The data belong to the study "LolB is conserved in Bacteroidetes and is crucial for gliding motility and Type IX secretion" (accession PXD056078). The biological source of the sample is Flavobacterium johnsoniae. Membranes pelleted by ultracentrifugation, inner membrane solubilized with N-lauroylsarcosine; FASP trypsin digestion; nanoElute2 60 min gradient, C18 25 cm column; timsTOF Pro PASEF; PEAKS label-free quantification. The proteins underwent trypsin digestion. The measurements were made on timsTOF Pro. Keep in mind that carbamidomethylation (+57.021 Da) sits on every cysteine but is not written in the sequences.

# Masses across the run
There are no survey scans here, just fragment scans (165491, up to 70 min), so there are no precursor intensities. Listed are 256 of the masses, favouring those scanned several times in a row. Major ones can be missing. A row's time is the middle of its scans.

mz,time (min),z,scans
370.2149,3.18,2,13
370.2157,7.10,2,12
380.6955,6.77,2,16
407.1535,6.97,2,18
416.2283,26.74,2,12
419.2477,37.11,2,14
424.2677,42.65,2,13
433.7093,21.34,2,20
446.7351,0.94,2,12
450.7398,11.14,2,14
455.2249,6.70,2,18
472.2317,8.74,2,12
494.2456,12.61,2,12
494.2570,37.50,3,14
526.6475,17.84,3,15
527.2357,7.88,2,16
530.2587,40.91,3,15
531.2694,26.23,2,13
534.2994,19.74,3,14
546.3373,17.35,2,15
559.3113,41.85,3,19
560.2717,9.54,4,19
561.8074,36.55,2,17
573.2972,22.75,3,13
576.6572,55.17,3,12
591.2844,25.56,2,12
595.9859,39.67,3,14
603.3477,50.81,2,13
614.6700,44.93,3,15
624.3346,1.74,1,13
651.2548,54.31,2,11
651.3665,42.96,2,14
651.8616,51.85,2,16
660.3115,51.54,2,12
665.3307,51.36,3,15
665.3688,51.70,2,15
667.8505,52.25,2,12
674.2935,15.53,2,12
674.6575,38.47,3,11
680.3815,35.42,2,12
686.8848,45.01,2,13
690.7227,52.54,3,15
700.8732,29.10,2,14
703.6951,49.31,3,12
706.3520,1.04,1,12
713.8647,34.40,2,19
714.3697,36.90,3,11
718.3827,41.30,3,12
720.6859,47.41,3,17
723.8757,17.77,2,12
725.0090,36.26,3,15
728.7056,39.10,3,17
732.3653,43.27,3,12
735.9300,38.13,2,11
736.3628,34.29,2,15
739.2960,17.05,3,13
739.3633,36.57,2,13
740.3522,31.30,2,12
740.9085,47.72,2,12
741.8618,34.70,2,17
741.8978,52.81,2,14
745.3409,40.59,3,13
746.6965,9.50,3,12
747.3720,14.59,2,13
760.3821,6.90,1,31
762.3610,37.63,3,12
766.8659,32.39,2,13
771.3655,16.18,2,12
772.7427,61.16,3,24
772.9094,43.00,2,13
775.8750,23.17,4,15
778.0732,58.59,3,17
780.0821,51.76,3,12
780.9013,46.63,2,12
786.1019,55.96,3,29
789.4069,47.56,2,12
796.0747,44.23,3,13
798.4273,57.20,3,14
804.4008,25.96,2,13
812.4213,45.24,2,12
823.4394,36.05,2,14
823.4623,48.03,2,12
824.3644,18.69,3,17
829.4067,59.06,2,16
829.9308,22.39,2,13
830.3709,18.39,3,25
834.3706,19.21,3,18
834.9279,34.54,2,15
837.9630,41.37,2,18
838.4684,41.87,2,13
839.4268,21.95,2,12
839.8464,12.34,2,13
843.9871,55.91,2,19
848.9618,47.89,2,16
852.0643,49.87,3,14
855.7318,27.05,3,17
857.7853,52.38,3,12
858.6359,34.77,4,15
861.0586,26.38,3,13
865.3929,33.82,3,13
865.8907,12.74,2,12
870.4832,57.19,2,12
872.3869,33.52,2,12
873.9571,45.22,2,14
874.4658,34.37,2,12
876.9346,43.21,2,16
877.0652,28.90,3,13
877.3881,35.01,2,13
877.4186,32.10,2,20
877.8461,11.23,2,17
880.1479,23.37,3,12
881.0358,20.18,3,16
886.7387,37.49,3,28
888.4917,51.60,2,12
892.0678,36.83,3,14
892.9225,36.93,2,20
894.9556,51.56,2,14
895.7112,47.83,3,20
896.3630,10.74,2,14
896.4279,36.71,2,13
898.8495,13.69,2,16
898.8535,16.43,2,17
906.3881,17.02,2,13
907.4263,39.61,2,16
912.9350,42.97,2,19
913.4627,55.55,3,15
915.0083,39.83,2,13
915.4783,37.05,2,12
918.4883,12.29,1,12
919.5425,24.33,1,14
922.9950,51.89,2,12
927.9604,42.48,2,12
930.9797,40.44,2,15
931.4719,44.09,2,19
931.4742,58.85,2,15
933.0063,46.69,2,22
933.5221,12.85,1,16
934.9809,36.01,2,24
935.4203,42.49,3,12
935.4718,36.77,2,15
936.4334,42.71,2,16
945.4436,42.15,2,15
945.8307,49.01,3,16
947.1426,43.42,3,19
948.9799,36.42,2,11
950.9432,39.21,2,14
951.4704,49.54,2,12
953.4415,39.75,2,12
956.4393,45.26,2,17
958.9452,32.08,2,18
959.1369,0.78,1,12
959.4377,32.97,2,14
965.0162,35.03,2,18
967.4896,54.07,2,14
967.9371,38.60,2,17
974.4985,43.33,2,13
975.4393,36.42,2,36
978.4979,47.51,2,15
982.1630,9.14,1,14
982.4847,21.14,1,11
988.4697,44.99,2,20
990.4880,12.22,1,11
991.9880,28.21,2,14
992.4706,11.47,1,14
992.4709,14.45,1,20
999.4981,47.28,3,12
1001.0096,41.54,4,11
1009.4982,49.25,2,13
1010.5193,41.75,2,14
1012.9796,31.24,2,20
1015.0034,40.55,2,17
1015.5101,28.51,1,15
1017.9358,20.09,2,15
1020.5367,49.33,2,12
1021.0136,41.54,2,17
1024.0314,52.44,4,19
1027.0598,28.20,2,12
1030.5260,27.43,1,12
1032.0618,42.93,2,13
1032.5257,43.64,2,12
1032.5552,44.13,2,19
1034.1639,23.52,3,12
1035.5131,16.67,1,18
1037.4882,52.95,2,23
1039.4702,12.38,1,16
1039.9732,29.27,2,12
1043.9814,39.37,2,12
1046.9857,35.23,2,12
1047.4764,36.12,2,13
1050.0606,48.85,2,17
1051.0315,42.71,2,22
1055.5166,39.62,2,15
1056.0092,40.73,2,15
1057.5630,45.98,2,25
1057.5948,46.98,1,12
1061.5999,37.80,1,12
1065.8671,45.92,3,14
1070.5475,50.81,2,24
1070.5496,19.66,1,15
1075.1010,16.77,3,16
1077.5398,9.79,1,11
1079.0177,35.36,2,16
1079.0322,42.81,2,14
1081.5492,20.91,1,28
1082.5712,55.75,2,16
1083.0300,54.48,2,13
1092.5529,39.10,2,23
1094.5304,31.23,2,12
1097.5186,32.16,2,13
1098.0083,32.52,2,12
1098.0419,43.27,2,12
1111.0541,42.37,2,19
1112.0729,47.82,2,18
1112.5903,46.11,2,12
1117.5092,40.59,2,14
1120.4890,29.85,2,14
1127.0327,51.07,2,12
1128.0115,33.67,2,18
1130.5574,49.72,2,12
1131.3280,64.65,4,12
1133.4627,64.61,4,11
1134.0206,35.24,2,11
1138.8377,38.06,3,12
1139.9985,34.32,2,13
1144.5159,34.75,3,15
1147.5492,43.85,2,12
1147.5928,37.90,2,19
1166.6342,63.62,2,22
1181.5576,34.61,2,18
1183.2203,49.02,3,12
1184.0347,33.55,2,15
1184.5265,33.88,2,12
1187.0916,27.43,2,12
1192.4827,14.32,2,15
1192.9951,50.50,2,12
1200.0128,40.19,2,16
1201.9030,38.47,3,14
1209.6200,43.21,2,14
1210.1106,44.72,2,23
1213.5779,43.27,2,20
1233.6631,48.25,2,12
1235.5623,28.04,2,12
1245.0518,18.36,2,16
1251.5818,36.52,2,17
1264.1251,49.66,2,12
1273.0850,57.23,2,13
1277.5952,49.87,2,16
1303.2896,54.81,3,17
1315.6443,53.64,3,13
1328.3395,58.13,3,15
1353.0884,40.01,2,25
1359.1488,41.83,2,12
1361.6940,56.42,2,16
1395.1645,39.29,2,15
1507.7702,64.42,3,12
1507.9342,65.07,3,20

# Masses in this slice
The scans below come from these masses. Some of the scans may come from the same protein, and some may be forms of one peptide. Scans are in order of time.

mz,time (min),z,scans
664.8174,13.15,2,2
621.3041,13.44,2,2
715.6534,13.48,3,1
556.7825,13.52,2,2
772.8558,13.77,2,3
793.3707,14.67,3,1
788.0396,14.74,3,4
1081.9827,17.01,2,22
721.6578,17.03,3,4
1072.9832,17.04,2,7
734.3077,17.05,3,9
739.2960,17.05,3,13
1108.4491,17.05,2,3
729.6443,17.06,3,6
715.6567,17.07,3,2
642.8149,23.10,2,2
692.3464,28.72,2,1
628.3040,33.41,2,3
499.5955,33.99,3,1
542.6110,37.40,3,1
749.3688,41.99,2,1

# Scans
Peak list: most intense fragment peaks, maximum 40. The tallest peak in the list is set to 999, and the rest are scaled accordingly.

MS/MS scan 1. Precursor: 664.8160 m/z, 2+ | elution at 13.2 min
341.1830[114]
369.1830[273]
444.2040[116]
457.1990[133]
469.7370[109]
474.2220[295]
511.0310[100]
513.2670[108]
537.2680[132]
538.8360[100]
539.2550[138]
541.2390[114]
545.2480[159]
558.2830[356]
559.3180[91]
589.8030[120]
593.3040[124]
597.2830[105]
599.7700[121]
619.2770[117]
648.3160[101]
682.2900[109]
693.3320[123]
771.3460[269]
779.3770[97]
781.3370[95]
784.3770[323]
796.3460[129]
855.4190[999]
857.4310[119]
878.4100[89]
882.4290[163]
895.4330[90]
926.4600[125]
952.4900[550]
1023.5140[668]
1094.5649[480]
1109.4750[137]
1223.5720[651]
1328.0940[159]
Candidate peptides: {"KAEGTAPEAPAAES": "99%"}
Source protein: Large ribosomal subunit protein bL17 (rplQ, A5FN14)
Peak assignments: [(855.4190, "b(9)"), (1023.5140, "b(11)"), (1223.5720, "b(13)"), (952.4900, "b(10)"), (1094.5649, "b(12)"), (558.2830, "b(6)"), (784.3770, "b(8)"), (474.2220, "y(5)"), (369.1830, "b(4)-17"), (771.3460, "y(8)"), (545.2480, "y(6)"), (539.2550, "b(12)-17(2+)"), (537.2680, "PEAPAA internal")]

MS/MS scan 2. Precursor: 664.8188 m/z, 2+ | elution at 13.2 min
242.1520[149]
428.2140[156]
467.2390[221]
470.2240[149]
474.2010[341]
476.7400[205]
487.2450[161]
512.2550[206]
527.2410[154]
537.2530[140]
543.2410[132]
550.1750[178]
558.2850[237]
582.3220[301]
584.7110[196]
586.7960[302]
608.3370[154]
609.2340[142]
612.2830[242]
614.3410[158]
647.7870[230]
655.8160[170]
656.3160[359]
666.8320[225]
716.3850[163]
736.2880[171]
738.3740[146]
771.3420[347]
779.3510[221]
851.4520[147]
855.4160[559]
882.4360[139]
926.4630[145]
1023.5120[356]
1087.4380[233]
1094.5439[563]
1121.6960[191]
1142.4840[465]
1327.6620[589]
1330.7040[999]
The same precursor as scan 1 and at about the same time. The peaks in common include scan 1's b(6), b(9), b(11), b(12) and y(8).
Candidate peptides: {"KAEGTAPEAPAAES": "80%"}
Source protein: Large ribosomal subunit protein bL17 (rplQ, A5FN14), if the peptide is right
Peak assignments: [(1094.5439, "b(12)"), (855.4160, "b(9)"), (656.3160, "precursor-17(2+)"), (1023.5120, "b(11)"), (771.3420, "y(8)"), (558.2850, "b(6)"), (512.2550, "b(11)(2+)"), (476.7400, "b(10)(2+)"), (655.8160, "precursor-18(2+)"), (487.2450, "b(5)"), (428.2140, "b(9)(2+)"), (527.2410, "y(6)-18"), (470.2240, "b(5)-17")]

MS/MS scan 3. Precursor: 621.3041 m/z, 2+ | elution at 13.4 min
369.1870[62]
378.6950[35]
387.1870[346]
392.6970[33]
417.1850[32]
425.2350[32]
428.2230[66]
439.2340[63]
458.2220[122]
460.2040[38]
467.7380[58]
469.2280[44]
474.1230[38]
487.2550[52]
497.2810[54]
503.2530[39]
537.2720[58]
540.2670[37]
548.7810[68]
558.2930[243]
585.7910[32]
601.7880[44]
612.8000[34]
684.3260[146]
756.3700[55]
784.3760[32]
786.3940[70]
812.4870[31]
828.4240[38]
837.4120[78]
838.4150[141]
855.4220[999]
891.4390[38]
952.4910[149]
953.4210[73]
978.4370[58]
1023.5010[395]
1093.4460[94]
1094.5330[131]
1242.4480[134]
Compared with scan 1, this peptide measures about 87.02 Da lighter. Shared peaks include scan 1's b(6), b(8), b(9), b(10) and b(11). Shifted by that mass: scan 1's y(6) to 458.2220 (y(5) here), y(8) to 684.3260 (y(7) here).
Candidate peptides: {"KAEGTAPEAPAAE": "99%"}
Source protein: Large ribosomal subunit protein bL17 (rplQ, A5FN14)
Peak assignments: [(855.4220, "b(9)"), (1023.5010, "b(11)"), (387.1870, "y(4)"), (558.2930, "b(6)"), (952.4910, "b(10)"), (684.3260, "y(7)"), (1094.5330, "b(12)"), (458.2220, "y(5)"), (837.4120, "b(9)-18"), (467.7380, "b(10)-18(2+)"), (487.2550, "b(5)"), (503.2530, "b(11)-18(2+)"), (540.2670, "b(6)-18"), (612.8000, "precursor-17(2+)"), (392.6970, "b(8)(2+)"), (784.3760, "b(8)")]

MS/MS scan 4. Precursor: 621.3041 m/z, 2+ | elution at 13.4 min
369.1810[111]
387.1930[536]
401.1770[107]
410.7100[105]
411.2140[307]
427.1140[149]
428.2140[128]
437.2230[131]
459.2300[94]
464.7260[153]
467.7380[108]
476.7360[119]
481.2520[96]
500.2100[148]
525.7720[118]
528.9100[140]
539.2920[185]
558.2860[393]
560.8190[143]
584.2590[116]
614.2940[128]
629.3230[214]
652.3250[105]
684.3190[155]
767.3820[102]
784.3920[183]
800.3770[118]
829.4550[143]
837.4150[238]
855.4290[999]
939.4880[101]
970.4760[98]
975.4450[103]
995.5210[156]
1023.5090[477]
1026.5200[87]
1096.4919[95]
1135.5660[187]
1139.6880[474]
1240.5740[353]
The same precursor as scan 3 and at about the same time. The peaks in common include that scan's b(6), b(8), b(9), b(11), y(4) and y(7).
Candidate peptides: {"KAEGTAPEAPAAE": "80%"}
Source protein: Large ribosomal subunit protein bL17 (rplQ, A5FN14), if the peptide is right
Peak assignments: [(855.4290, "b(9)"), (387.1930, "y(4)"), (1023.5090, "b(11)"), (558.2860, "b(6)"), (837.4150, "b(9)-18"), (784.3920, "b(8)"), (995.5210, "a(11)"), (684.3190, "y(7)"), (428.2140, "b(9)(2+)"), (476.7360, "b(10)(2+)"), (369.1810, "b(4)-17"), (467.7380, "b(10)-18(2+)")]

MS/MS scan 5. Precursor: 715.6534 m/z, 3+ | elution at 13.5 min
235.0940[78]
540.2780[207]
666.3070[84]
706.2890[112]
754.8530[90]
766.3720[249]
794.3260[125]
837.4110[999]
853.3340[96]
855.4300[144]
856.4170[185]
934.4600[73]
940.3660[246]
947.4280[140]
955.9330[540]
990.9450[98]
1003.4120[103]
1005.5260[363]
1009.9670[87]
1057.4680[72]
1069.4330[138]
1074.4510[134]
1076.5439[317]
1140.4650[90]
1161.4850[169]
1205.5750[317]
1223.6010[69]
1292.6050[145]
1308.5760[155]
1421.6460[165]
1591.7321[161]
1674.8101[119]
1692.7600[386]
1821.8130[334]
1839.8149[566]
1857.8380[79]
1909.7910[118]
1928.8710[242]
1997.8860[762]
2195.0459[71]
Candidate peptides: {"KAEGT(-h2o)APEAPAAESESTTEASE": "50%", "KAE(-h2o)GTAPEAPAAESESTTEASE": "25%", "KAEGTAPE(-h2o)APAAESESTTEASE": "10%"}
Source protein: Large ribosomal subunit protein bL17 (rplQ, A5FN14)
Peak assignments (best match): [(837.4110, "b(9)"), (1997.8860, "b(21)"), (1839.8149, "b(19)"), (955.9330, "b(20)(2+)"), (1692.7600, "b(18)-18"), (1821.8130, "b(19)-18"), (1076.5439, "b(12)"), (1205.5750, "b(13)"), (766.3720, "b(8)"), (940.3660, "y(9)"), (540.2780, "b(6)"), (1421.6460, "b(15)"), (1591.7321, "b(17)-18"), (1292.6050, "b(14)"), (947.4280, "b(20)-17(2+)"), (1069.4330, "y(10)"), (706.2890, "y(7)-18"), (990.9450, "b(21)-17(2+)"), (853.3340, "y(8)"), (1140.4650, "y(11)"), (754.8530, "b(16)(2+)"), (235.0940, "y(2)"), (934.4600, "b(10)")]

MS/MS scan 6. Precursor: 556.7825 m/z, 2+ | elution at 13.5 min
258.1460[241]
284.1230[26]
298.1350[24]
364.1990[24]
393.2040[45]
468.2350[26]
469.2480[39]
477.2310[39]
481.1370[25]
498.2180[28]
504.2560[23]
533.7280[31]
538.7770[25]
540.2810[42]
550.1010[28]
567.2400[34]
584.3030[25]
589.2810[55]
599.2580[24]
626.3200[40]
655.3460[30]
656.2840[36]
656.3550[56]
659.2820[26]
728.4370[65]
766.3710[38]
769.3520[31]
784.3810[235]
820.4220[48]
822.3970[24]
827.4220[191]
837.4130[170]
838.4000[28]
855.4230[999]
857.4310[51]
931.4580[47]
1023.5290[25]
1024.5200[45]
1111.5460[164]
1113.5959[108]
Against scan 3, the neutral mass is about 129.04 Da lighter. The peaks in common include that scan's b(8) and b(9). Moved by the same mass: that scan's y(4) to 258.1460 (y(3) here).
Candidate peptides: {"KAEGTAPEAPAA": "85%"}
Source protein: Large ribosomal subunit protein bL17 (rplQ, A5FN14)
Peak assignments: [(855.4230, "b(9)"), (258.1460, "y(3)"), (784.3810, "b(8)"), (837.4130, "b(9)-18"), (540.2810, "b(6)-18"), (626.3200, "y(7)"), (469.2480, "b(5)-18"), (766.3710, "b(8)-18"), (655.3460, "b(7)"), (838.4000, "b(9)-17"), (468.2350, "b(10)-17(2+)"), (1023.5290, "b(11)")]

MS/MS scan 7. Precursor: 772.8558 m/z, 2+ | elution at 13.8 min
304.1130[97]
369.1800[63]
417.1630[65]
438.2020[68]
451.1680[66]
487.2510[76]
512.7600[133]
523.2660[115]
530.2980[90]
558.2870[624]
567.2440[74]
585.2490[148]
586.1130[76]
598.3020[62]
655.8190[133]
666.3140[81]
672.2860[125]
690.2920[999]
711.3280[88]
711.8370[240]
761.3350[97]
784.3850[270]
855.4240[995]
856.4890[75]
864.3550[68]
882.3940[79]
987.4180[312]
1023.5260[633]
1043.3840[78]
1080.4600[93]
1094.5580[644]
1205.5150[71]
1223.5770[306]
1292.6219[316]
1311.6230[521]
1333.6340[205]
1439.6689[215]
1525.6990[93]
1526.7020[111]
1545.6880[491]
Against scan 1, the neutral mass is about 216.08 Da heavier. Recurring here: that scan's b(6), b(8), b(9), b(11), b(12) and b(13). Shifted by that mass: scan 1's y(5) to 690.2920 (y(7) here), y(6) to 761.3350 (y(8) here), y(8) to 987.4180 (y(10) here).
Candidate peptides: {"KAEGTAPEAPAAESES": "99%"}
Source protein: Large ribosomal subunit protein bL17 (rplQ, A5FN14)
Peak assignments: [(690.2920, "y(7)"), (855.4240, "b(9)"), (1094.5580, "b(12)"), (1023.5260, "b(11)"), (558.2870, "b(6)"), (1292.6219, "b(14)-18"), (987.4180, "y(10)"), (1223.5770, "b(13)"), (784.3850, "b(8)"), (711.8370, "b(15)-17(2+)"), (1439.6689, "b(15)"), (585.2490, "PAAESE internal"), (655.8190, "b(14)(2+)"), (672.2860, "y(7)-18"), (761.3350, "y(8)"), (304.1130, "y(3)-18"), (530.2980, "a(6)"), (711.3280, "b(15)-18(2+)"), (487.2510, "b(5)"), (451.1680, "y(4)"), (417.1630, "AESE internal"), (369.1800, "b(4)-17")]

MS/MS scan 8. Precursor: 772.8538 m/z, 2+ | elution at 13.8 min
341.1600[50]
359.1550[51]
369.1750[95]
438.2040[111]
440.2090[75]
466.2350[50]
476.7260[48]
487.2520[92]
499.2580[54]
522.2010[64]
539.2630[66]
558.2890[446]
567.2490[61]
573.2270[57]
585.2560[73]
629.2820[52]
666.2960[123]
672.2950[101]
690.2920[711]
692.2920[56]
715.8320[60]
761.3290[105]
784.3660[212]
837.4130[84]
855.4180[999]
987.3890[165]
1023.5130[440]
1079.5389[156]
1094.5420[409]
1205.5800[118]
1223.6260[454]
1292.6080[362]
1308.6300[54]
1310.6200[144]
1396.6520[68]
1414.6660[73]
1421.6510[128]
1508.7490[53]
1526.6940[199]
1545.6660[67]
Same precursor as scan 7 and at about the same time. The peaks in common include scan 7's b(5), b(6), b(9), b(11), b(12), y(7) and y(8).
Candidate peptides: {"KAEGTAPEAPAAESES": "90%"}
Source protein: Large ribosomal subunit protein bL17 (rplQ, A5FN14)
Peak assignments: [(855.4180, "b(9)"), (690.2920, "y(7)"), (558.2890, "b(6)"), (1023.5130, "b(11)"), (1094.5420, "b(12)"), (1292.6080, "b(14)-18"), (1310.6200, "b(14)"), (1421.6510, "b(15)-18"), (1205.5800, "b(13)-18"), (761.3290, "y(8)"), (369.1750, "b(4)-17"), (487.2520, "b(5)"), (837.4130, "b(9)-18"), (539.2630, "b(12)-17(2+)"), (522.2010, "y(5)"), (359.1550, "AEGT internal")]

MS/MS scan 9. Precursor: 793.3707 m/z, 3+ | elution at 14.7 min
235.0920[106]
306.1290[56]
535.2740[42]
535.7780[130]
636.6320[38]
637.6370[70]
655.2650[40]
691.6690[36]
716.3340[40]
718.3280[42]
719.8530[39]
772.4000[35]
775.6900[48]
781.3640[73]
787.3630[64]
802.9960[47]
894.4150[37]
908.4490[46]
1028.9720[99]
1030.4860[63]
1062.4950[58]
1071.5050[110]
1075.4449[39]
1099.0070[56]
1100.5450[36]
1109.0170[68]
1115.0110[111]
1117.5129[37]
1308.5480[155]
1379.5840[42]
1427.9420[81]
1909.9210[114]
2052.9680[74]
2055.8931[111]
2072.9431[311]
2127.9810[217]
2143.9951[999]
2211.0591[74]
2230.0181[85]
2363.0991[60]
Candidate peptides: {"AKKAEGTAP(ox)EAPAAESESTTEASE": "35%"}
Source protein: Large ribosomal subunit protein bL17 (rplQ, A5FN14), if the peptide is right
Peak assignments: [(2143.9951, "b(22)"), (2072.9431, "b(21)"), (1308.5480, "y(13)"), (535.7780, "b(11)(2+)"), (235.0920, "y(2)"), (787.3630, "precursor-18(3+)"), (306.1290, "y(3)"), (1379.5840, "y(14)"), (719.8530, "b(15)(2+)")]

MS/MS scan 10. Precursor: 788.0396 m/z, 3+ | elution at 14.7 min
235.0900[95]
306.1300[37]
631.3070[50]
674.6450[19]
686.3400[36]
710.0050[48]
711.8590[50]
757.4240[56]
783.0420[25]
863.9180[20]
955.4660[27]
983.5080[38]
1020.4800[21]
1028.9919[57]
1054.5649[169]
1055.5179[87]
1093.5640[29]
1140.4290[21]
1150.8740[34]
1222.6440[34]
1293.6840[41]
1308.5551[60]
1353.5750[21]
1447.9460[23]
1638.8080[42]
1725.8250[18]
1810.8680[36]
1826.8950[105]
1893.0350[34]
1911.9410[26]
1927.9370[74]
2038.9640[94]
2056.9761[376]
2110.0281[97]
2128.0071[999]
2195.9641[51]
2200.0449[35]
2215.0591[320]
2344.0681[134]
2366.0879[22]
Candidate peptides: {"AKKAEGTAPEAPAAESESTTEASE": "99%"}
Source protein: Large ribosomal subunit protein bL17 (rplQ, A5FN14)
Peak assignments: [(2128.0071, "b(22)"), (2056.9761, "b(21)"), (2215.0591, "b(23)"), (1054.5649, "b(11)"), (1826.8950, "b(19)"), (2110.0281, "b(22)-18"), (235.0900, "y(2)"), (2038.9640, "b(21)-18"), (1055.5179, "b(22)-18(2+)"), (1927.9370, "b(20)"), (1308.5551, "y(13)"), (1028.9919, "b(21)(2+)"), (757.4240, "b(8)"), (711.8590, "b(15)(2+)"), (1638.8080, "b(17)"), (1293.6840, "b(14)"), (983.5080, "b(10)"), (306.1300, "y(3)"), (1222.6440, "b(13)"), (955.4660, "b(20)-18(2+)"), (1020.4800, "b(21)-17(2+)"), (1725.8250, "b(18)")]

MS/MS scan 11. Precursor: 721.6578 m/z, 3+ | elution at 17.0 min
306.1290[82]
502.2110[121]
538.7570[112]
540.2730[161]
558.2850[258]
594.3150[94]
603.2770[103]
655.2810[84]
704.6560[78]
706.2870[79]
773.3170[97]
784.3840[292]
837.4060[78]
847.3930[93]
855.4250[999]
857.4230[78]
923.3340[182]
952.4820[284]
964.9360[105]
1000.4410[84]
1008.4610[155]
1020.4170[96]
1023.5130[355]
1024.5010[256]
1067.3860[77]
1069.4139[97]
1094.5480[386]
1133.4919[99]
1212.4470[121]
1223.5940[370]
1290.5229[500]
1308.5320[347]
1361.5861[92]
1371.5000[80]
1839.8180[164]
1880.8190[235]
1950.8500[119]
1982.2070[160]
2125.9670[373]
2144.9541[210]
Relative to scan 10, the neutral mass is about 199.15 Da lighter. Recurring here: scan 10's y(3) and y(13). Shifted by that mass: scan 10's b(8) to 558.2850 (b(6) here), b(11) to 855.4250 (b(9) here), b(13) to 1023.5130 (b(11) here), b(14) to 1094.5480 (b(12) here).
Candidate peptides: {"KAEGTAPEAPAAESESTTEASE": "90%"}
Source protein: Large ribosomal subunit protein bL17 (rplQ, A5FN14)
Peak assignments: [(855.4250, "b(9)"), (1290.5229, "y(13)-18"), (1094.5480, "b(12)"), (1223.5940, "b(13)"), (1023.5130, "b(11)"), (1308.5320, "y(13)"), (784.3840, "b(8)"), (952.4820, "b(10)"), (558.2850, "b(6)"), (1839.8180, "b(19)-18"), (540.2730, "b(6)-18"), (1008.4610, "b(21)(2+)"), (964.9360, "b(20)(2+)"), (1069.4139, "y(10)"), (1361.5861, "y(14)-18"), (655.2810, "y(20)(3+)"), (306.1290, "y(3)"), (706.2870, "y(7)-18"), (837.4060, "b(9)-18")]

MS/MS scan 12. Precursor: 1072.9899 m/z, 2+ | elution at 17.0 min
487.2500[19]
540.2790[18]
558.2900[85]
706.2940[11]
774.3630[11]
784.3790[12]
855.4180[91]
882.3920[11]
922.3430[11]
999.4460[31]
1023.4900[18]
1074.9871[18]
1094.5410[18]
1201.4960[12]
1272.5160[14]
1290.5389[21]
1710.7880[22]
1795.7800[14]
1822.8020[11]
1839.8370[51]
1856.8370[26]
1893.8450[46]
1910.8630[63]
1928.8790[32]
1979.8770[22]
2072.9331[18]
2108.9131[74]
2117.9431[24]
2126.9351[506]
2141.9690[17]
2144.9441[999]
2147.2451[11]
Candidate peptides: {"KAEGTAPEAPAAESEST(-h2o)TEASE": "10%", "KAEGTAPEAPAAESESTT(-h2o)EASE": "10%", "KAEGTAPEAPAAESES(-h2o)TTEASE": "5%"}
Source protein: Large ribosomal subunit protein bL17 (rplQ, A5FN14), if the peptide is right
Peak assignments (best match): [(2144.9441, "precursor"), (855.4180, "b(9)"), (558.2900, "b(6)"), (1910.8630, "b(20)"), (1839.8370, "b(19)"), (1893.8450, "b(20)-17"), (999.4460, "b(21)(2+)"), (1710.7880, "b(18)"), (1979.8770, "b(21)-18"), (1290.5389, "y(13)"), (487.2500, "b(5)"), (540.2790, "b(6)-18"), (1094.5410, "b(12)"), (1272.5160, "y(13)-18"), (784.3790, "b(8)"), (1822.8020, "b(19)-17"), (706.2940, "y(7)")]

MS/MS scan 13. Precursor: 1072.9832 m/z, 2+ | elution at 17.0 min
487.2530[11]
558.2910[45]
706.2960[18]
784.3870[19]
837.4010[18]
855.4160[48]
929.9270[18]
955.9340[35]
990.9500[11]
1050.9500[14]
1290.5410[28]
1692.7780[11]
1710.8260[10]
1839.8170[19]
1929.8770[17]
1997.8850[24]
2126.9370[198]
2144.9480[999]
Candidate peptides: {"KAEGTAPEAPAAESESTT(-h2o)EASE": "10%", "KAEGTAPEAPAAESEST(-h2o)TEASE": "10%", "KAEGTAPEAPAAESES(-h2o)TTEASE": "5%"}
Source protein: Large ribosomal subunit protein bL17 (rplQ, A5FN14), if the peptide is right
Peak assignments (best match): [(2144.9480, "precursor"), (855.4160, "b(9)"), (558.2910, "b(6)"), (955.9340, "b(20)(2+)"), (1290.5410, "y(13)"), (1997.8850, "b(21)"), (1839.8170, "b(19)"), (784.3870, "b(8)"), (706.2960, "y(7)"), (837.4010, "b(9)-18"), (487.2530, "b(5)"), (990.9500, "b(21)-17(2+)"), (1692.7780, "b(18)-18")]

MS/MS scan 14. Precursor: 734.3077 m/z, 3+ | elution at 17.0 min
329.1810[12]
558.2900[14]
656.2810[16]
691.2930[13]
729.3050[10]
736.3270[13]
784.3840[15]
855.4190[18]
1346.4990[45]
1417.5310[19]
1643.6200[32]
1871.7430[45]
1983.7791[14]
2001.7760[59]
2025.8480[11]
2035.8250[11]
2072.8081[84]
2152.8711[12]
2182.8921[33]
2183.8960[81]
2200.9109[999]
Candidate peptides: {"KAEGTAPEAPAAESESTTEASE plus a potassium ion in place of a proton (+37.956 Da), site not determined": "40%"}
Source protein: Large ribosomal subunit protein bL17 (rplQ, A5FN14), if the peptide is right
Peak assignments: [(2200.9109, "precursor"), (2072.8081, "y(21)"), (2001.7760, "y(20)"), (1346.4990, "y(13)"), (1643.6200, "y(16)"), (1417.5310, "y(14)"), (855.4190, "b(9)"), (784.3840, "b(8)"), (1983.7791, "y(20)-18"), (558.2900, "b(6)"), (329.1810, "b(3)"), (2035.8250, "b(21)-18")]

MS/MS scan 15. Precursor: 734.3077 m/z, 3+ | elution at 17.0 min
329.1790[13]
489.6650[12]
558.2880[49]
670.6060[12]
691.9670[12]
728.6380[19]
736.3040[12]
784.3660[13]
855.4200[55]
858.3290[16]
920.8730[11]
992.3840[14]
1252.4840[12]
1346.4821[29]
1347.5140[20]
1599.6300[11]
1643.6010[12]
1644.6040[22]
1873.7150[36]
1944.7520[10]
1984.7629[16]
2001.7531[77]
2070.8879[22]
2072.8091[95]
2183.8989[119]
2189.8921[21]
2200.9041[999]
Candidate peptides: {"KAEGTAPEAPAAESESTTEASE and a calcium ion in place of two protons (+37.947 Da), position not fixed by the fragments": "40%"}
Source protein: Large ribosomal subunit protein bL17 (rplQ, A5FN14), if the peptide is right
Peak assignments: [(2200.9041, "precursor"), (2072.8091, "y(21)"), (2001.7531, "y(20)"), (855.4200, "b(9)"), (558.2880, "b(6)"), (1346.4821, "y(13)"), (1644.6040, "y(16) iso1"), (728.6380, "precursor-17(3+)"), (329.1790, "b(3)"), (784.3660, "b(8)"), (1643.6010, "y(16)")]

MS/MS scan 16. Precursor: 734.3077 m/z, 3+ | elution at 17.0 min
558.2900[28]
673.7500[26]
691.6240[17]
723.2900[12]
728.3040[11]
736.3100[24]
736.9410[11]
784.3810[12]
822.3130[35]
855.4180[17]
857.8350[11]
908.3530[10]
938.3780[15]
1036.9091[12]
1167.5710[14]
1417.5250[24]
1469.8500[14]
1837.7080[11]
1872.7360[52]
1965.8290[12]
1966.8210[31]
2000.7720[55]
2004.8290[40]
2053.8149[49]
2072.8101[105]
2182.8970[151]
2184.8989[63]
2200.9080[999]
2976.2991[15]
Candidate peptides: {"KAEGTAPEAPAAESESTTEASE plus a calcium ion in place of two protons (+37.947 Da), site not determined": "40%"}
Source protein: Large ribosomal subunit protein bL17 (rplQ, A5FN14), if the peptide is right
Peak assignments: [(2200.9080, "precursor"), (2072.8101, "y(21)"), (1872.7360, "y(19)"), (1966.8210, "b(20)"), (558.2900, "b(6)"), (1417.5250, "y(14)"), (855.4180, "b(9)"), (784.3810, "b(8)"), (728.3040, "precursor-18(3+)")]

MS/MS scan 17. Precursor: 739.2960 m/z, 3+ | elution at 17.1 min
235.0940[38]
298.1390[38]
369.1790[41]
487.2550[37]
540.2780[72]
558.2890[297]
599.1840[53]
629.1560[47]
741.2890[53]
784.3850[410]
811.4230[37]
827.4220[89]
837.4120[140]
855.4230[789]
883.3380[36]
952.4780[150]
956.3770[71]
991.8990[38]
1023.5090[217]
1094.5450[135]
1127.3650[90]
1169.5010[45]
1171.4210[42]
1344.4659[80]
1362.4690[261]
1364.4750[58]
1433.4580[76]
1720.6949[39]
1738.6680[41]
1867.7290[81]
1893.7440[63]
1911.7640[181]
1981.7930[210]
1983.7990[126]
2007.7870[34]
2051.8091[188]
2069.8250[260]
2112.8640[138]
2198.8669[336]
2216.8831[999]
Candidate peptides: {"KAEGTAPEAPAAESESTTEASE and an iron(III) ion in place of three protons (+52.911 Da), position not fixed by the fragments": "40%"}
Source protein: Large ribosomal subunit protein bL17 (rplQ, A5FN14), if the peptide is right
Peak assignments: [(855.4230, "b(9)"), (784.3850, "b(8)"), (558.2890, "b(6)"), (1023.5090, "b(11)"), (1981.7930, "b(20)"), (2051.8091, "b(21)-17"), (952.4780, "b(10)"), (837.4120, "b(9)-18"), (1094.5450, "b(12)"), (540.2780, "b(6)-18"), (1893.7440, "b(19)-17"), (369.1790, "b(4)-17"), (298.1390, "APE internal"), (235.0940, "y(2)"), (487.2550, "b(5)")]

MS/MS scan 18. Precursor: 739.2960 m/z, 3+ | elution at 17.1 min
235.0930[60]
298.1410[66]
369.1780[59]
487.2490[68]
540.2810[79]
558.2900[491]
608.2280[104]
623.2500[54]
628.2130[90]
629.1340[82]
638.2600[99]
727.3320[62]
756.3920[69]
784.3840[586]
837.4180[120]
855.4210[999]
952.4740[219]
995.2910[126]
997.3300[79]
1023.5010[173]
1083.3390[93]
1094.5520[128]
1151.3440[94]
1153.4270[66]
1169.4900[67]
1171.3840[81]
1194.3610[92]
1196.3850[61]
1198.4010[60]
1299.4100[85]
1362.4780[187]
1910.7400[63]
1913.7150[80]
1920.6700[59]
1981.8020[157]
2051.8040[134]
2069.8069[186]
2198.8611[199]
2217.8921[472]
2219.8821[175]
Candidate peptides: {"KAEGTAPEAPAAESESTTEASE with an iron(III) ion in place of three protons (+52.911 Da) (unlocalised)": "40%"}
Source protein: Large ribosomal subunit protein bL17 (rplQ, A5FN14), if the peptide is right
Peak assignments: [(855.4210, "b(9)"), (784.3840, "b(8)"), (558.2900, "b(6)"), (952.4740, "b(10)"), (1023.5010, "b(11)"), (1981.8020, "b(20)"), (2051.8040, "b(21)-17"), (1094.5520, "b(12)"), (837.4180, "b(9)-18"), (540.2810, "b(6)-18"), (756.3920, "a(8)"), (487.2490, "b(5)"), (298.1410, "APE internal"), (1910.7400, "b(19)"), (235.0930, "y(2)"), (369.1780, "b(4)-17")]

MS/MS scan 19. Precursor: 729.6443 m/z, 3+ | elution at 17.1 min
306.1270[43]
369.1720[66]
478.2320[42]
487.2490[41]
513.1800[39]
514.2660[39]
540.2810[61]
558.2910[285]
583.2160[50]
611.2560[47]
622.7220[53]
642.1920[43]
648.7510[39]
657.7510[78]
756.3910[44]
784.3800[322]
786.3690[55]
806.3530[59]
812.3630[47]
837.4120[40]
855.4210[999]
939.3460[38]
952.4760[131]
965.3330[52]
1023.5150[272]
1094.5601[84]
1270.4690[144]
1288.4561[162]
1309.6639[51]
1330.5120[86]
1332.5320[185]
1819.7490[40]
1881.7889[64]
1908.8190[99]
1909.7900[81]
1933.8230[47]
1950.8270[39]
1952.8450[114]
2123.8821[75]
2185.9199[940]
Candidate peptides: {"KAEGTAPEAPAAESESTTEASE with an aluminium ion in place of three protons (+23.958 Da); the site is not settled": "40%"}
Source protein: Large ribosomal subunit protein bL17 (rplQ, A5FN14), if the peptide is right
Peak assignments: [(855.4210, "b(9)"), (784.3800, "b(8)"), (558.2910, "b(6)"), (1023.5150, "b(11)"), (952.4760, "b(10)"), (1952.8450, "b(20)"), (1094.5601, "b(12)"), (369.1720, "b(4)-17"), (1881.7889, "b(19)"), (540.2810, "b(6)-18"), (756.3910, "a(8)"), (306.1270, "y(3)"), (487.2490, "b(5)"), (837.4120, "b(9)-18")]

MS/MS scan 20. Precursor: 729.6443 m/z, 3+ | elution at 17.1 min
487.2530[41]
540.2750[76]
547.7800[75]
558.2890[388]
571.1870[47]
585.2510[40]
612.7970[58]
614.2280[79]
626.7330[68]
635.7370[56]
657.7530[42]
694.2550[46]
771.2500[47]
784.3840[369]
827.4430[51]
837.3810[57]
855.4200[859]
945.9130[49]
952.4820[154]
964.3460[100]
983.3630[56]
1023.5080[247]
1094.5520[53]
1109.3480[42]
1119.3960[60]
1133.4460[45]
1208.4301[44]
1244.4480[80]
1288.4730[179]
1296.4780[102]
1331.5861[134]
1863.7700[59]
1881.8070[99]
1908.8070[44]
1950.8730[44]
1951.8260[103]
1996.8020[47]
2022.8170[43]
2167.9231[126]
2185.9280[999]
Candidate peptides: {"KAEGTAPEAPAAESESTTEASE and an aluminium ion in place of three protons (+23.958 Da), position not fixed by the fragments": "40%"}
Source protein: Large ribosomal subunit protein bL17 (rplQ, A5FN14), if the peptide is right
Peak assignments: [(855.4200, "b(9)"), (558.2890, "b(6)"), (784.3840, "b(8)"), (1023.5080, "b(11)"), (952.4820, "b(10)"), (964.3460, "y(9)"), (1881.8070, "b(19)"), (540.2750, "b(6)-18"), (547.7800, "b(12)(2+)"), (1863.7700, "b(19)-18"), (1094.5520, "b(12)"), (2022.8170, "b(21)-17"), (487.2530, "b(5)"), (585.2510, "PAAESE internal")]

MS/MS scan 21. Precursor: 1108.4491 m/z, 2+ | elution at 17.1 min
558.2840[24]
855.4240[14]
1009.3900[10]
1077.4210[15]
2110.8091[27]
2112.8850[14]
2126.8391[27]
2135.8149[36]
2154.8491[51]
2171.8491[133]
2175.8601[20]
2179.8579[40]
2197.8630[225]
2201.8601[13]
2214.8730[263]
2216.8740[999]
Candidate peptides: {"KAEGTAPEAPAAESESTTEASE, carrying an iron(III) ion in place of three protons (+52.911 Da) at an undetermined site": "40%"}
Source protein: Large ribosomal subunit protein bL17 (rplQ, A5FN14), if the peptide is right
Peak assignments: [(558.2840, "b(6)"), (855.4240, "b(9)")]

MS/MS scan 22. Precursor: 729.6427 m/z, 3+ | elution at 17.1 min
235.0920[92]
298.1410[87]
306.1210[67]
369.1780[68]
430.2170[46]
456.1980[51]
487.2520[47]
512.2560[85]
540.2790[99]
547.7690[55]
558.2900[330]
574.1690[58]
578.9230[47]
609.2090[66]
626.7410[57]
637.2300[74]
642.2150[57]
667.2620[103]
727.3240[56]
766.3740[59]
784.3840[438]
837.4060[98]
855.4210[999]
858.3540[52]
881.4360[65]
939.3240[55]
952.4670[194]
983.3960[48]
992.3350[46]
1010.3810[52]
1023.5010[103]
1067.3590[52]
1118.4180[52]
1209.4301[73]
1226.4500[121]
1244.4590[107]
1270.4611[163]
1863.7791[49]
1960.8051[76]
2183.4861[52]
Candidate peptides: {"KAEGTAPEAPAAESESTTEASE plus an aluminium ion in place of three protons (+23.958 Da), site not determined": "40%"}
Source protein: Large ribosomal subunit protein bL17 (rplQ, A5FN14), if the peptide is right
Peak assignments: [(855.4210, "b(9)"), (784.3840, "b(8)"), (558.2900, "b(6)"), (952.4670, "b(10)"), (1023.5010, "b(11)"), (540.2790, "b(6)-18"), (837.4060, "b(9)-18"), (235.0920, "y(2)"), (298.1410, "APE internal"), (512.2560, "b(11)(2+)"), (369.1780, "b(4)-17"), (609.2090, "PAAESE(al) internal"), (766.3740, "b(8)-18"), (547.7690, "b(12)(2+)"), (1863.7791, "b(19)-18"), (487.2520, "b(5)")]

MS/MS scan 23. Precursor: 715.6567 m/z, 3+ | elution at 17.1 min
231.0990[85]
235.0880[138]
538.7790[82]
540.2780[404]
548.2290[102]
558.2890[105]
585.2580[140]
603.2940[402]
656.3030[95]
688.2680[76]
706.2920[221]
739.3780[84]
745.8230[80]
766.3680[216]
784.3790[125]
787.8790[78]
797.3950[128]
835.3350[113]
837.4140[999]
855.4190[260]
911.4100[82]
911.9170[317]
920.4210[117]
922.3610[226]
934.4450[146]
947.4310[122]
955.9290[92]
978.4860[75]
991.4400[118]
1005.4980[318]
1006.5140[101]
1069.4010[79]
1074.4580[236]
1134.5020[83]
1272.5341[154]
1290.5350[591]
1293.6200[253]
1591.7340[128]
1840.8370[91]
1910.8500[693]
Candidate peptides: unassigned

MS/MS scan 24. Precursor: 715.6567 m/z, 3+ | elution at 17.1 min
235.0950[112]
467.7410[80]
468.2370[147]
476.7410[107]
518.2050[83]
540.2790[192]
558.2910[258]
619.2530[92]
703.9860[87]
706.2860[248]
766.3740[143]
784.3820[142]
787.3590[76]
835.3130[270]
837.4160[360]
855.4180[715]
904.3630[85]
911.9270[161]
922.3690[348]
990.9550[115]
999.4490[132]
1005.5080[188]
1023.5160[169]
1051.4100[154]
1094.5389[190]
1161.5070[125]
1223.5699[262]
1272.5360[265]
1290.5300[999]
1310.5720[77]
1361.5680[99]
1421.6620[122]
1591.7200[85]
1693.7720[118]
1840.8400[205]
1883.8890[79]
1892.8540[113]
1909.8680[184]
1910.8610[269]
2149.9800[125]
Candidate peptides: {"KAEGTAPEAPAAESEST(-h2o)TEASE": "25%", "KAEGTAPEAPAAES(-h2o)ESTTEASE": "15%", "KAEGTAPEAPAAESESTT(-h2o)EASE": "15%", "KAEGTAPEAPAAESES(-h2o)TTEASE": "10%"}
Source protein: Large ribosomal subunit protein bL17 (rplQ, A5FN14), if the peptide is right
Peak assignments (best match): [(1290.5300, "y(13)"), (855.4180, "b(9)"), (837.4160, "b(9)-18"), (922.3690, "y(9)"), (1910.8610, "b(20)"), (1272.5360, "y(13)-18"), (1223.5699, "b(13)"), (558.2910, "b(6)"), (706.2860, "y(7)"), (540.2790, "b(6)-18"), (1094.5389, "b(12)"), (1005.5080, "b(11)-18"), (1023.5160, "b(11)"), (1051.4100, "y(10)"), (766.3740, "b(8)-18"), (784.3820, "b(8)"), (999.4490, "b(21)(2+)"), (1421.6620, "b(15)-18"), (1693.7720, "b(18)-17"), (990.9550, "b(21)-17(2+)"), (1892.8540, "b(20)-18"), (235.0950, "y(2)"), (476.7410, "b(10)(2+)"), (1361.5680, "y(14)"), (619.2530, "y(6)"), (904.3630, "y(9)-18"), (1591.7200, "b(17)-18"), (518.2050, "y(5)-18"), (467.7410, "b(10)-18(2+)")]

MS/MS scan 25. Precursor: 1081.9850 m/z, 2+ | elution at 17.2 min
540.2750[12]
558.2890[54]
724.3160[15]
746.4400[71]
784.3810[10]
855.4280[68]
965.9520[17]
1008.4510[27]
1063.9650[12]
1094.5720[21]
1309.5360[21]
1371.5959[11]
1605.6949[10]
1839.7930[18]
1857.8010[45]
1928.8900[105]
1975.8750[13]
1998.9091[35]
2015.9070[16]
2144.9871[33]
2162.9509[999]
The same neutral mass as scan 11, at another charge and at about the same time. Shared peaks include that scan's b(6), b(8), b(9) and b(21)(2+).
Candidate peptides: {"KAEGTAPEAPAAESESTTEASE": "90%"}
Source protein: Large ribosomal subunit protein bL17 (rplQ, A5FN14)
Peak assignments: [(2162.9509, "precursor"), (1928.8900, "b(20)"), (855.4280, "b(9)"), (558.2890, "b(6)"), (1857.8010, "b(19)"), (1998.9091, "b(21)-17"), (1008.4510, "b(21)(2+)"), (1839.7930, "b(19)-18"), (2015.9070, "b(21)"), (540.2750, "b(6)-18"), (784.3810, "b(8)"), (1605.6949, "y(16)")]

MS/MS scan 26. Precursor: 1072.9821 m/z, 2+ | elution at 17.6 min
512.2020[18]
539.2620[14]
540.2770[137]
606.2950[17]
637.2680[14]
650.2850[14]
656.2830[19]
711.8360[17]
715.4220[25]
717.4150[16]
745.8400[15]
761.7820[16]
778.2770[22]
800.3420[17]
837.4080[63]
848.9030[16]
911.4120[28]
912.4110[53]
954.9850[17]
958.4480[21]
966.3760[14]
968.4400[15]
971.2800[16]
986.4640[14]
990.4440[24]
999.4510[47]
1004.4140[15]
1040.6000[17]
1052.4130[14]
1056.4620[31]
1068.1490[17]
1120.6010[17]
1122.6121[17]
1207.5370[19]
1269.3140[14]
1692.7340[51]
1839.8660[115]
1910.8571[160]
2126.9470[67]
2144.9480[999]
Candidate peptides: {"KAEGT(-h2o)APEAPAAESESTTEASE": "15%", "KAE(-h2o)GTAPEAPAAESESTTEASE": "10%", "KAEGTAPE(-h2o)APAAESESTTEASE": "5%"}
Source protein: Large ribosomal subunit protein bL17 (rplQ, A5FN14), if the peptide is right
Peak assignments (best match): [(2144.9480, "precursor"), (1910.8571, "b(20)"), (540.2770, "b(6)"), (837.4080, "b(9)"), (999.4510, "b(21)(2+)"), (911.4120, "b(19)-18(2+)"), (990.4440, "b(21)-18(2+)"), (745.8400, "b(16)-18(2+)"), (637.2680, "y(6)")]

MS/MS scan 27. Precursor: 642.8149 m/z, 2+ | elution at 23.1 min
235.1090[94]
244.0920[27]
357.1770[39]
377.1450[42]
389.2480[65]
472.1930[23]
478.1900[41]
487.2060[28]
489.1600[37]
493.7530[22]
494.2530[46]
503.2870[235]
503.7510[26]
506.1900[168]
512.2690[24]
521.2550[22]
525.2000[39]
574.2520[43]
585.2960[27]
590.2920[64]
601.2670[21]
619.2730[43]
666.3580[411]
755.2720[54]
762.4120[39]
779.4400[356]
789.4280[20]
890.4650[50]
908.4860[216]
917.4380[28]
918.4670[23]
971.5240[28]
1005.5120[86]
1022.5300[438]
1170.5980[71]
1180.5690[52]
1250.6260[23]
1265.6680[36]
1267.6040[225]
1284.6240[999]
Candidate peptides: {"DFNELYNGGKK": "99%"}
Source protein: Large ribosomal subunit protein bL17 (rplQ, A5FN14)
Peak assignments: [(1284.6240, "precursor"), (1022.5300, "y(9)"), (666.3580, "y(6)"), (779.4400, "y(7)"), (503.2870, "y(5)"), (908.4860, "y(8)"), (506.1900, "b(4)"), (235.1090, "a(2)"), (1005.5120, "y(9)-17"), (389.2480, "y(4)"), (890.4650, "y(8)-18"), (619.2730, "b(5)"), (377.1450, "b(3)"), (478.1900, "a(4)"), (357.1770, "NEL internal"), (762.4120, "y(7)-17"), (489.1600, "b(4)-17"), (244.0920, "NE internal"), (585.2960, "y(10)(2+)"), (601.2670, "b(5)-18")]

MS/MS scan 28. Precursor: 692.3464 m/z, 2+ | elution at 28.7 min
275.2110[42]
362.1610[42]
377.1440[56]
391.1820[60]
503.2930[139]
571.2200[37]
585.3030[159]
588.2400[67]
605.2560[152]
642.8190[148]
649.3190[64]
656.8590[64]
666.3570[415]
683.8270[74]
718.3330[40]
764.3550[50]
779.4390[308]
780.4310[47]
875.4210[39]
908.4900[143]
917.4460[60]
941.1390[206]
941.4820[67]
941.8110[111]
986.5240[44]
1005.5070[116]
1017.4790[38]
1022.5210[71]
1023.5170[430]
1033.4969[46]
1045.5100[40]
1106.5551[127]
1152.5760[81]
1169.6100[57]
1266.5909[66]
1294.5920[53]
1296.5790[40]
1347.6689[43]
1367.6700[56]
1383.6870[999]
Relative to scan 27, this peptide measures about 99.06 Da heavier. Recurring here: that scan's y(5), y(6), y(7), y(8), y(9) and y(10)(2+). Shifted by that mass: that scan's b(4) to 605.2560 (b(5) here), b(5) to 718.3330 (b(6) here).
Candidate peptides: {"VDFNELYNGGKK": "99%"}
Source protein: Large ribosomal subunit protein bL17 (rplQ, A5FN14)
Peak assignments: [(1383.6870, "precursor"), (666.3570, "y(6)"), (779.4390, "y(7)"), (585.3030, "y(10)(2+)"), (605.2560, "b(5)"), (642.8190, "y(11)(2+)"), (908.4900, "y(8)"), (503.2930, "y(5)"), (1005.5070, "y(9)-17"), (1152.5760, "y(10)-17"), (683.8270, "precursor-17(2+)"), (1022.5210, "y(9)"), (588.2400, "b(5)-17"), (1266.5909, "y(11)-18"), (649.3190, "y(6)-17"), (1169.6100, "y(10)"), (377.1440, "DFN internal"), (275.2110, "y(2)"), (718.3330, "b(6)")]

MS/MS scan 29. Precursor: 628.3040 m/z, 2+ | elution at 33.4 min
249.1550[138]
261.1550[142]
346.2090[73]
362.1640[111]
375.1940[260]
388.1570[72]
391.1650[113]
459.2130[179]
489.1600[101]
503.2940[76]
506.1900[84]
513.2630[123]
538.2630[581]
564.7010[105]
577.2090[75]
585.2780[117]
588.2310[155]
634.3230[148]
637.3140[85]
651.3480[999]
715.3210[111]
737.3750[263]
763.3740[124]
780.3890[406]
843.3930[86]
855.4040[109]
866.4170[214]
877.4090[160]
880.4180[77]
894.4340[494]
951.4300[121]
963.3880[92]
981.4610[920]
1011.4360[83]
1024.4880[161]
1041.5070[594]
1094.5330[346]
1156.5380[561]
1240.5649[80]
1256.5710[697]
Against scan 28, this peptide measures about 128.08 Da lighter. Moved by the same mass: scan 28's y(6) to 538.2630 (y(5) here), y(7) to 651.3480 (y(6) here), y(8) to 780.3890 (y(7) here), y(9) to 894.4340 (y(8) here), y(10) to 1041.5070 (y(9) here).
Candidate peptides: {"VDFNELYNGGK": "99%"}
Source protein: Large ribosomal subunit protein bL17 (rplQ, A5FN14)
Peak assignments: [(651.3480, "y(6)"), (1041.5070, "y(9)"), (538.2630, "y(5)"), (1156.5380, "y(10)"), (894.4340, "y(8)"), (780.3890, "y(7)"), (375.1940, "y(4)"), (1024.4880, "y(9)-17"), (877.4090, "y(8)-17"), (588.2310, "b(5)-17"), (634.3230, "y(6)-17"), (261.1550, "y(3)"), (763.3740, "y(7)-17"), (391.1650, "FNE internal"), (362.1640, "b(3)"), (506.1900, "DFNE internal")]

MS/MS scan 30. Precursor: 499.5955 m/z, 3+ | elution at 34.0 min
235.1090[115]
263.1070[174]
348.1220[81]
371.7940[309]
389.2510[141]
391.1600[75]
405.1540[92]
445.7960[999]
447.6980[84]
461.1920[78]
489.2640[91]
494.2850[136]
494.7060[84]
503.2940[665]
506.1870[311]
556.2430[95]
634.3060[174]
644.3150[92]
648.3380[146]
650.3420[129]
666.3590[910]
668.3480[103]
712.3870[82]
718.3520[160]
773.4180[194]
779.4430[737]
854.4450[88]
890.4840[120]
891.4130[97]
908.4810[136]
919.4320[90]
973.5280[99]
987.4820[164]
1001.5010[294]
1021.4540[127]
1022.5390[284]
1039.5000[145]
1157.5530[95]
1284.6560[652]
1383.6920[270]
Compared with scan 28, the neutral mass is about 113.09 Da heavier. Shared peaks include that scan's y(5), y(6), y(7) and y(8).
Candidate peptides: {"LVDFNELYNGGKK": "99%"}
Source protein: Large ribosomal subunit protein bL17 (rplQ, A5FN14)
Peak assignments: [(666.3590, "y(6)"), (779.4430, "y(7)"), (503.2940, "y(5)"), (506.1870, "DFNE internal"), (1383.6920, "y(12)"), (634.3060, "y(11)-17(2+)"), (389.2510, "y(4)"), (908.4810, "y(8)"), (391.1600, "FNE internal")]

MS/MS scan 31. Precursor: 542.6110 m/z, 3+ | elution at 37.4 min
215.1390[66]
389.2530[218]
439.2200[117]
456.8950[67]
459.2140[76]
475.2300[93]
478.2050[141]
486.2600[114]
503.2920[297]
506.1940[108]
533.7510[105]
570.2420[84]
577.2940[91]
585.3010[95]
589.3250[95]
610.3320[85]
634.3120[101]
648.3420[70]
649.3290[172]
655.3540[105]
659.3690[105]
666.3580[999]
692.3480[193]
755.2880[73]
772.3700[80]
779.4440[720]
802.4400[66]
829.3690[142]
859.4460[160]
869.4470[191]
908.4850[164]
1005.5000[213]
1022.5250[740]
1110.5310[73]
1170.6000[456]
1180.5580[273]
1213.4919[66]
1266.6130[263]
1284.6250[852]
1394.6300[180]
Relative to scan 30, the neutral mass is about 129.05 Da heavier. The peaks in common include scan 30's y(4), y(5), y(6), y(7) and y(8).
Candidate peptides: {"ELVDFNELYNGGKK": "99%"}
Source protein: Large ribosomal subunit protein bL17 (rplQ, A5FN14)
Peak assignments: [(666.3580, "y(6)"), (1284.6250, "y(11)"), (1022.5250, "y(9)"), (779.4440, "y(7)"), (503.2920, "y(5)"), (1266.6130, "y(11)-18"), (389.2530, "y(4)"), (1005.5000, "y(9)-17"), (692.3480, "y(12)(2+)"), (649.3290, "y(6)-17"), (908.4850, "y(8)"), (829.3690, "b(7)-18"), (439.2200, "b(4)-18"), (486.2600, "y(5)-17"), (634.3120, "y(11)-17(2+)"), (585.3010, "y(10)(2+)"), (215.1390, "a(2)")]

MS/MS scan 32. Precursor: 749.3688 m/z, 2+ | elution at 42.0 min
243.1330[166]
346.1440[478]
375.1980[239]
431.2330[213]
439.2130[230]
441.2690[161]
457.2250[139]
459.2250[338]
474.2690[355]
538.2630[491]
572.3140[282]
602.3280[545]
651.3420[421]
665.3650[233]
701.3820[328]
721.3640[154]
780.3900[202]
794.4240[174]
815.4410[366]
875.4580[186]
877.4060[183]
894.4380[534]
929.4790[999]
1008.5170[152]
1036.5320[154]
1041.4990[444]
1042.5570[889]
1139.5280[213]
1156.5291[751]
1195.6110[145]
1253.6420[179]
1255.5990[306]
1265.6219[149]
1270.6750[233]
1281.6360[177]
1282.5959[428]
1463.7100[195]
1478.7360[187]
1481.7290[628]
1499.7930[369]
Against scan 31, the neutral mass is about 128.09 Da lighter. Moved by the same mass: scan 31's y(5) to 375.1980 (y(4) here), y(6) to 538.2630 (y(5) here), y(7) to 651.3420 (y(6) here), y(8) to 780.3900 (y(7) here), y(9) to 894.4380 (y(8) here).
Candidate peptides: {"ELVDFNELYNGGK": "99%"}
Source protein: Large ribosomal subunit protein bL17 (rplQ, A5FN14)
Peak assignments: [(1156.5291, "y(10)"), (894.4380, "y(8)"), (538.2630, "y(5)"), (1041.4990, "y(9)"), (651.3420, "y(6)"), (1255.5990, "y(11)"), (375.1980, "y(4)"), (439.2130, "b(4)-18"), (780.3900, "y(7)"), (877.4060, "y(8)-17"), (243.1330, "b(2)"), (457.2250, "b(4)")]

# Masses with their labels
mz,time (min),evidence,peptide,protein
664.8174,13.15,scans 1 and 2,KAEGTAPEAPAAES,rplQ
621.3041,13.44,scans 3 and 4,KAEGTAPEAPAAE,rplQ
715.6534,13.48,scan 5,KAEGT(-h2o)APEAPAAESESTTEASE (site uncertain),rplQ
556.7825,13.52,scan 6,KAEGTAPEAPAA,rplQ
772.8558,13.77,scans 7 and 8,KAEGTAPEAPAAESES,rplQ
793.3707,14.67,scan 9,AKKAEGTAP(ox)EAPAAESESTTEASE (only a guess),"rplQ, if the peptide is right"
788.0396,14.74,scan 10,AKKAEGTAPEAPAAESESTTEASE,rplQ
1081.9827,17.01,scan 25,KAEGTAPEAPAAESESTTEASE,rplQ
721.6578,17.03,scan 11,KAEGTAPEAPAAESESTTEASE,rplQ
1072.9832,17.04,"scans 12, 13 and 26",KAEGT(-h2o)APEAPAAESESTTEASE (only a guess),"rplQ, if the peptide is right"
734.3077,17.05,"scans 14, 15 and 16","KAEGTAPEAPAAESESTTEASE plus a calcium ion in place of two protons (+37.947 Da), site not determined (only a guess)","rplQ, if the peptide is right"
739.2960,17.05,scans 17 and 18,"KAEGTAPEAPAAESESTTEASE and an iron(III) ion in place of three protons (+52.911 Da), position not fixed by the fragments (only a guess)","rplQ, if the peptide is right"
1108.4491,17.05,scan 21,KAEGTAPEAPAAESESTTEASE with an iron(III) ion in place of three protons (+52.911 Da) (unlocalised) (only a guess),"rplQ, if the peptide is right"
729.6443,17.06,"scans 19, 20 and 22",KAEGTAPEAPAAESESTTEASE with an aluminium ion in place of three protons (+23.958 Da) (unlocalised) (only a guess),"rplQ, if the peptide is right"
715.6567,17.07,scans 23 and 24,KAEGTAPEAPAAESEST(-h2o)TEASE (only a guess),"rplQ, if the peptide is right"
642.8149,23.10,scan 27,DFNELYNGGKK,rplQ
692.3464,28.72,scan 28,VDFNELYNGGKK,rplQ
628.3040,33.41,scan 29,VDFNELYNGGK,rplQ
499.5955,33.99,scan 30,LVDFNELYNGGKK,rplQ
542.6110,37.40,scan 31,ELVDFNELYNGGKK,rplQ
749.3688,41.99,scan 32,ELVDFNELYNGGK,rplQ

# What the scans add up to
- Scans 1, 3, 5, 6, 7, 8, 10, 11, 25, 27, 28, 29, 30, 31 and 32: 12 peptides of Large ribosomal subunit protein bL17 (rplQ, A5FN14). These scans cover residues 114-127 and 140-163 of its 163 residues. Scans 2, 4, 9, 12, 13, 14, 15, 16, 17, 18, 19, 20, 21, 22, 24 and 26 may belong here too.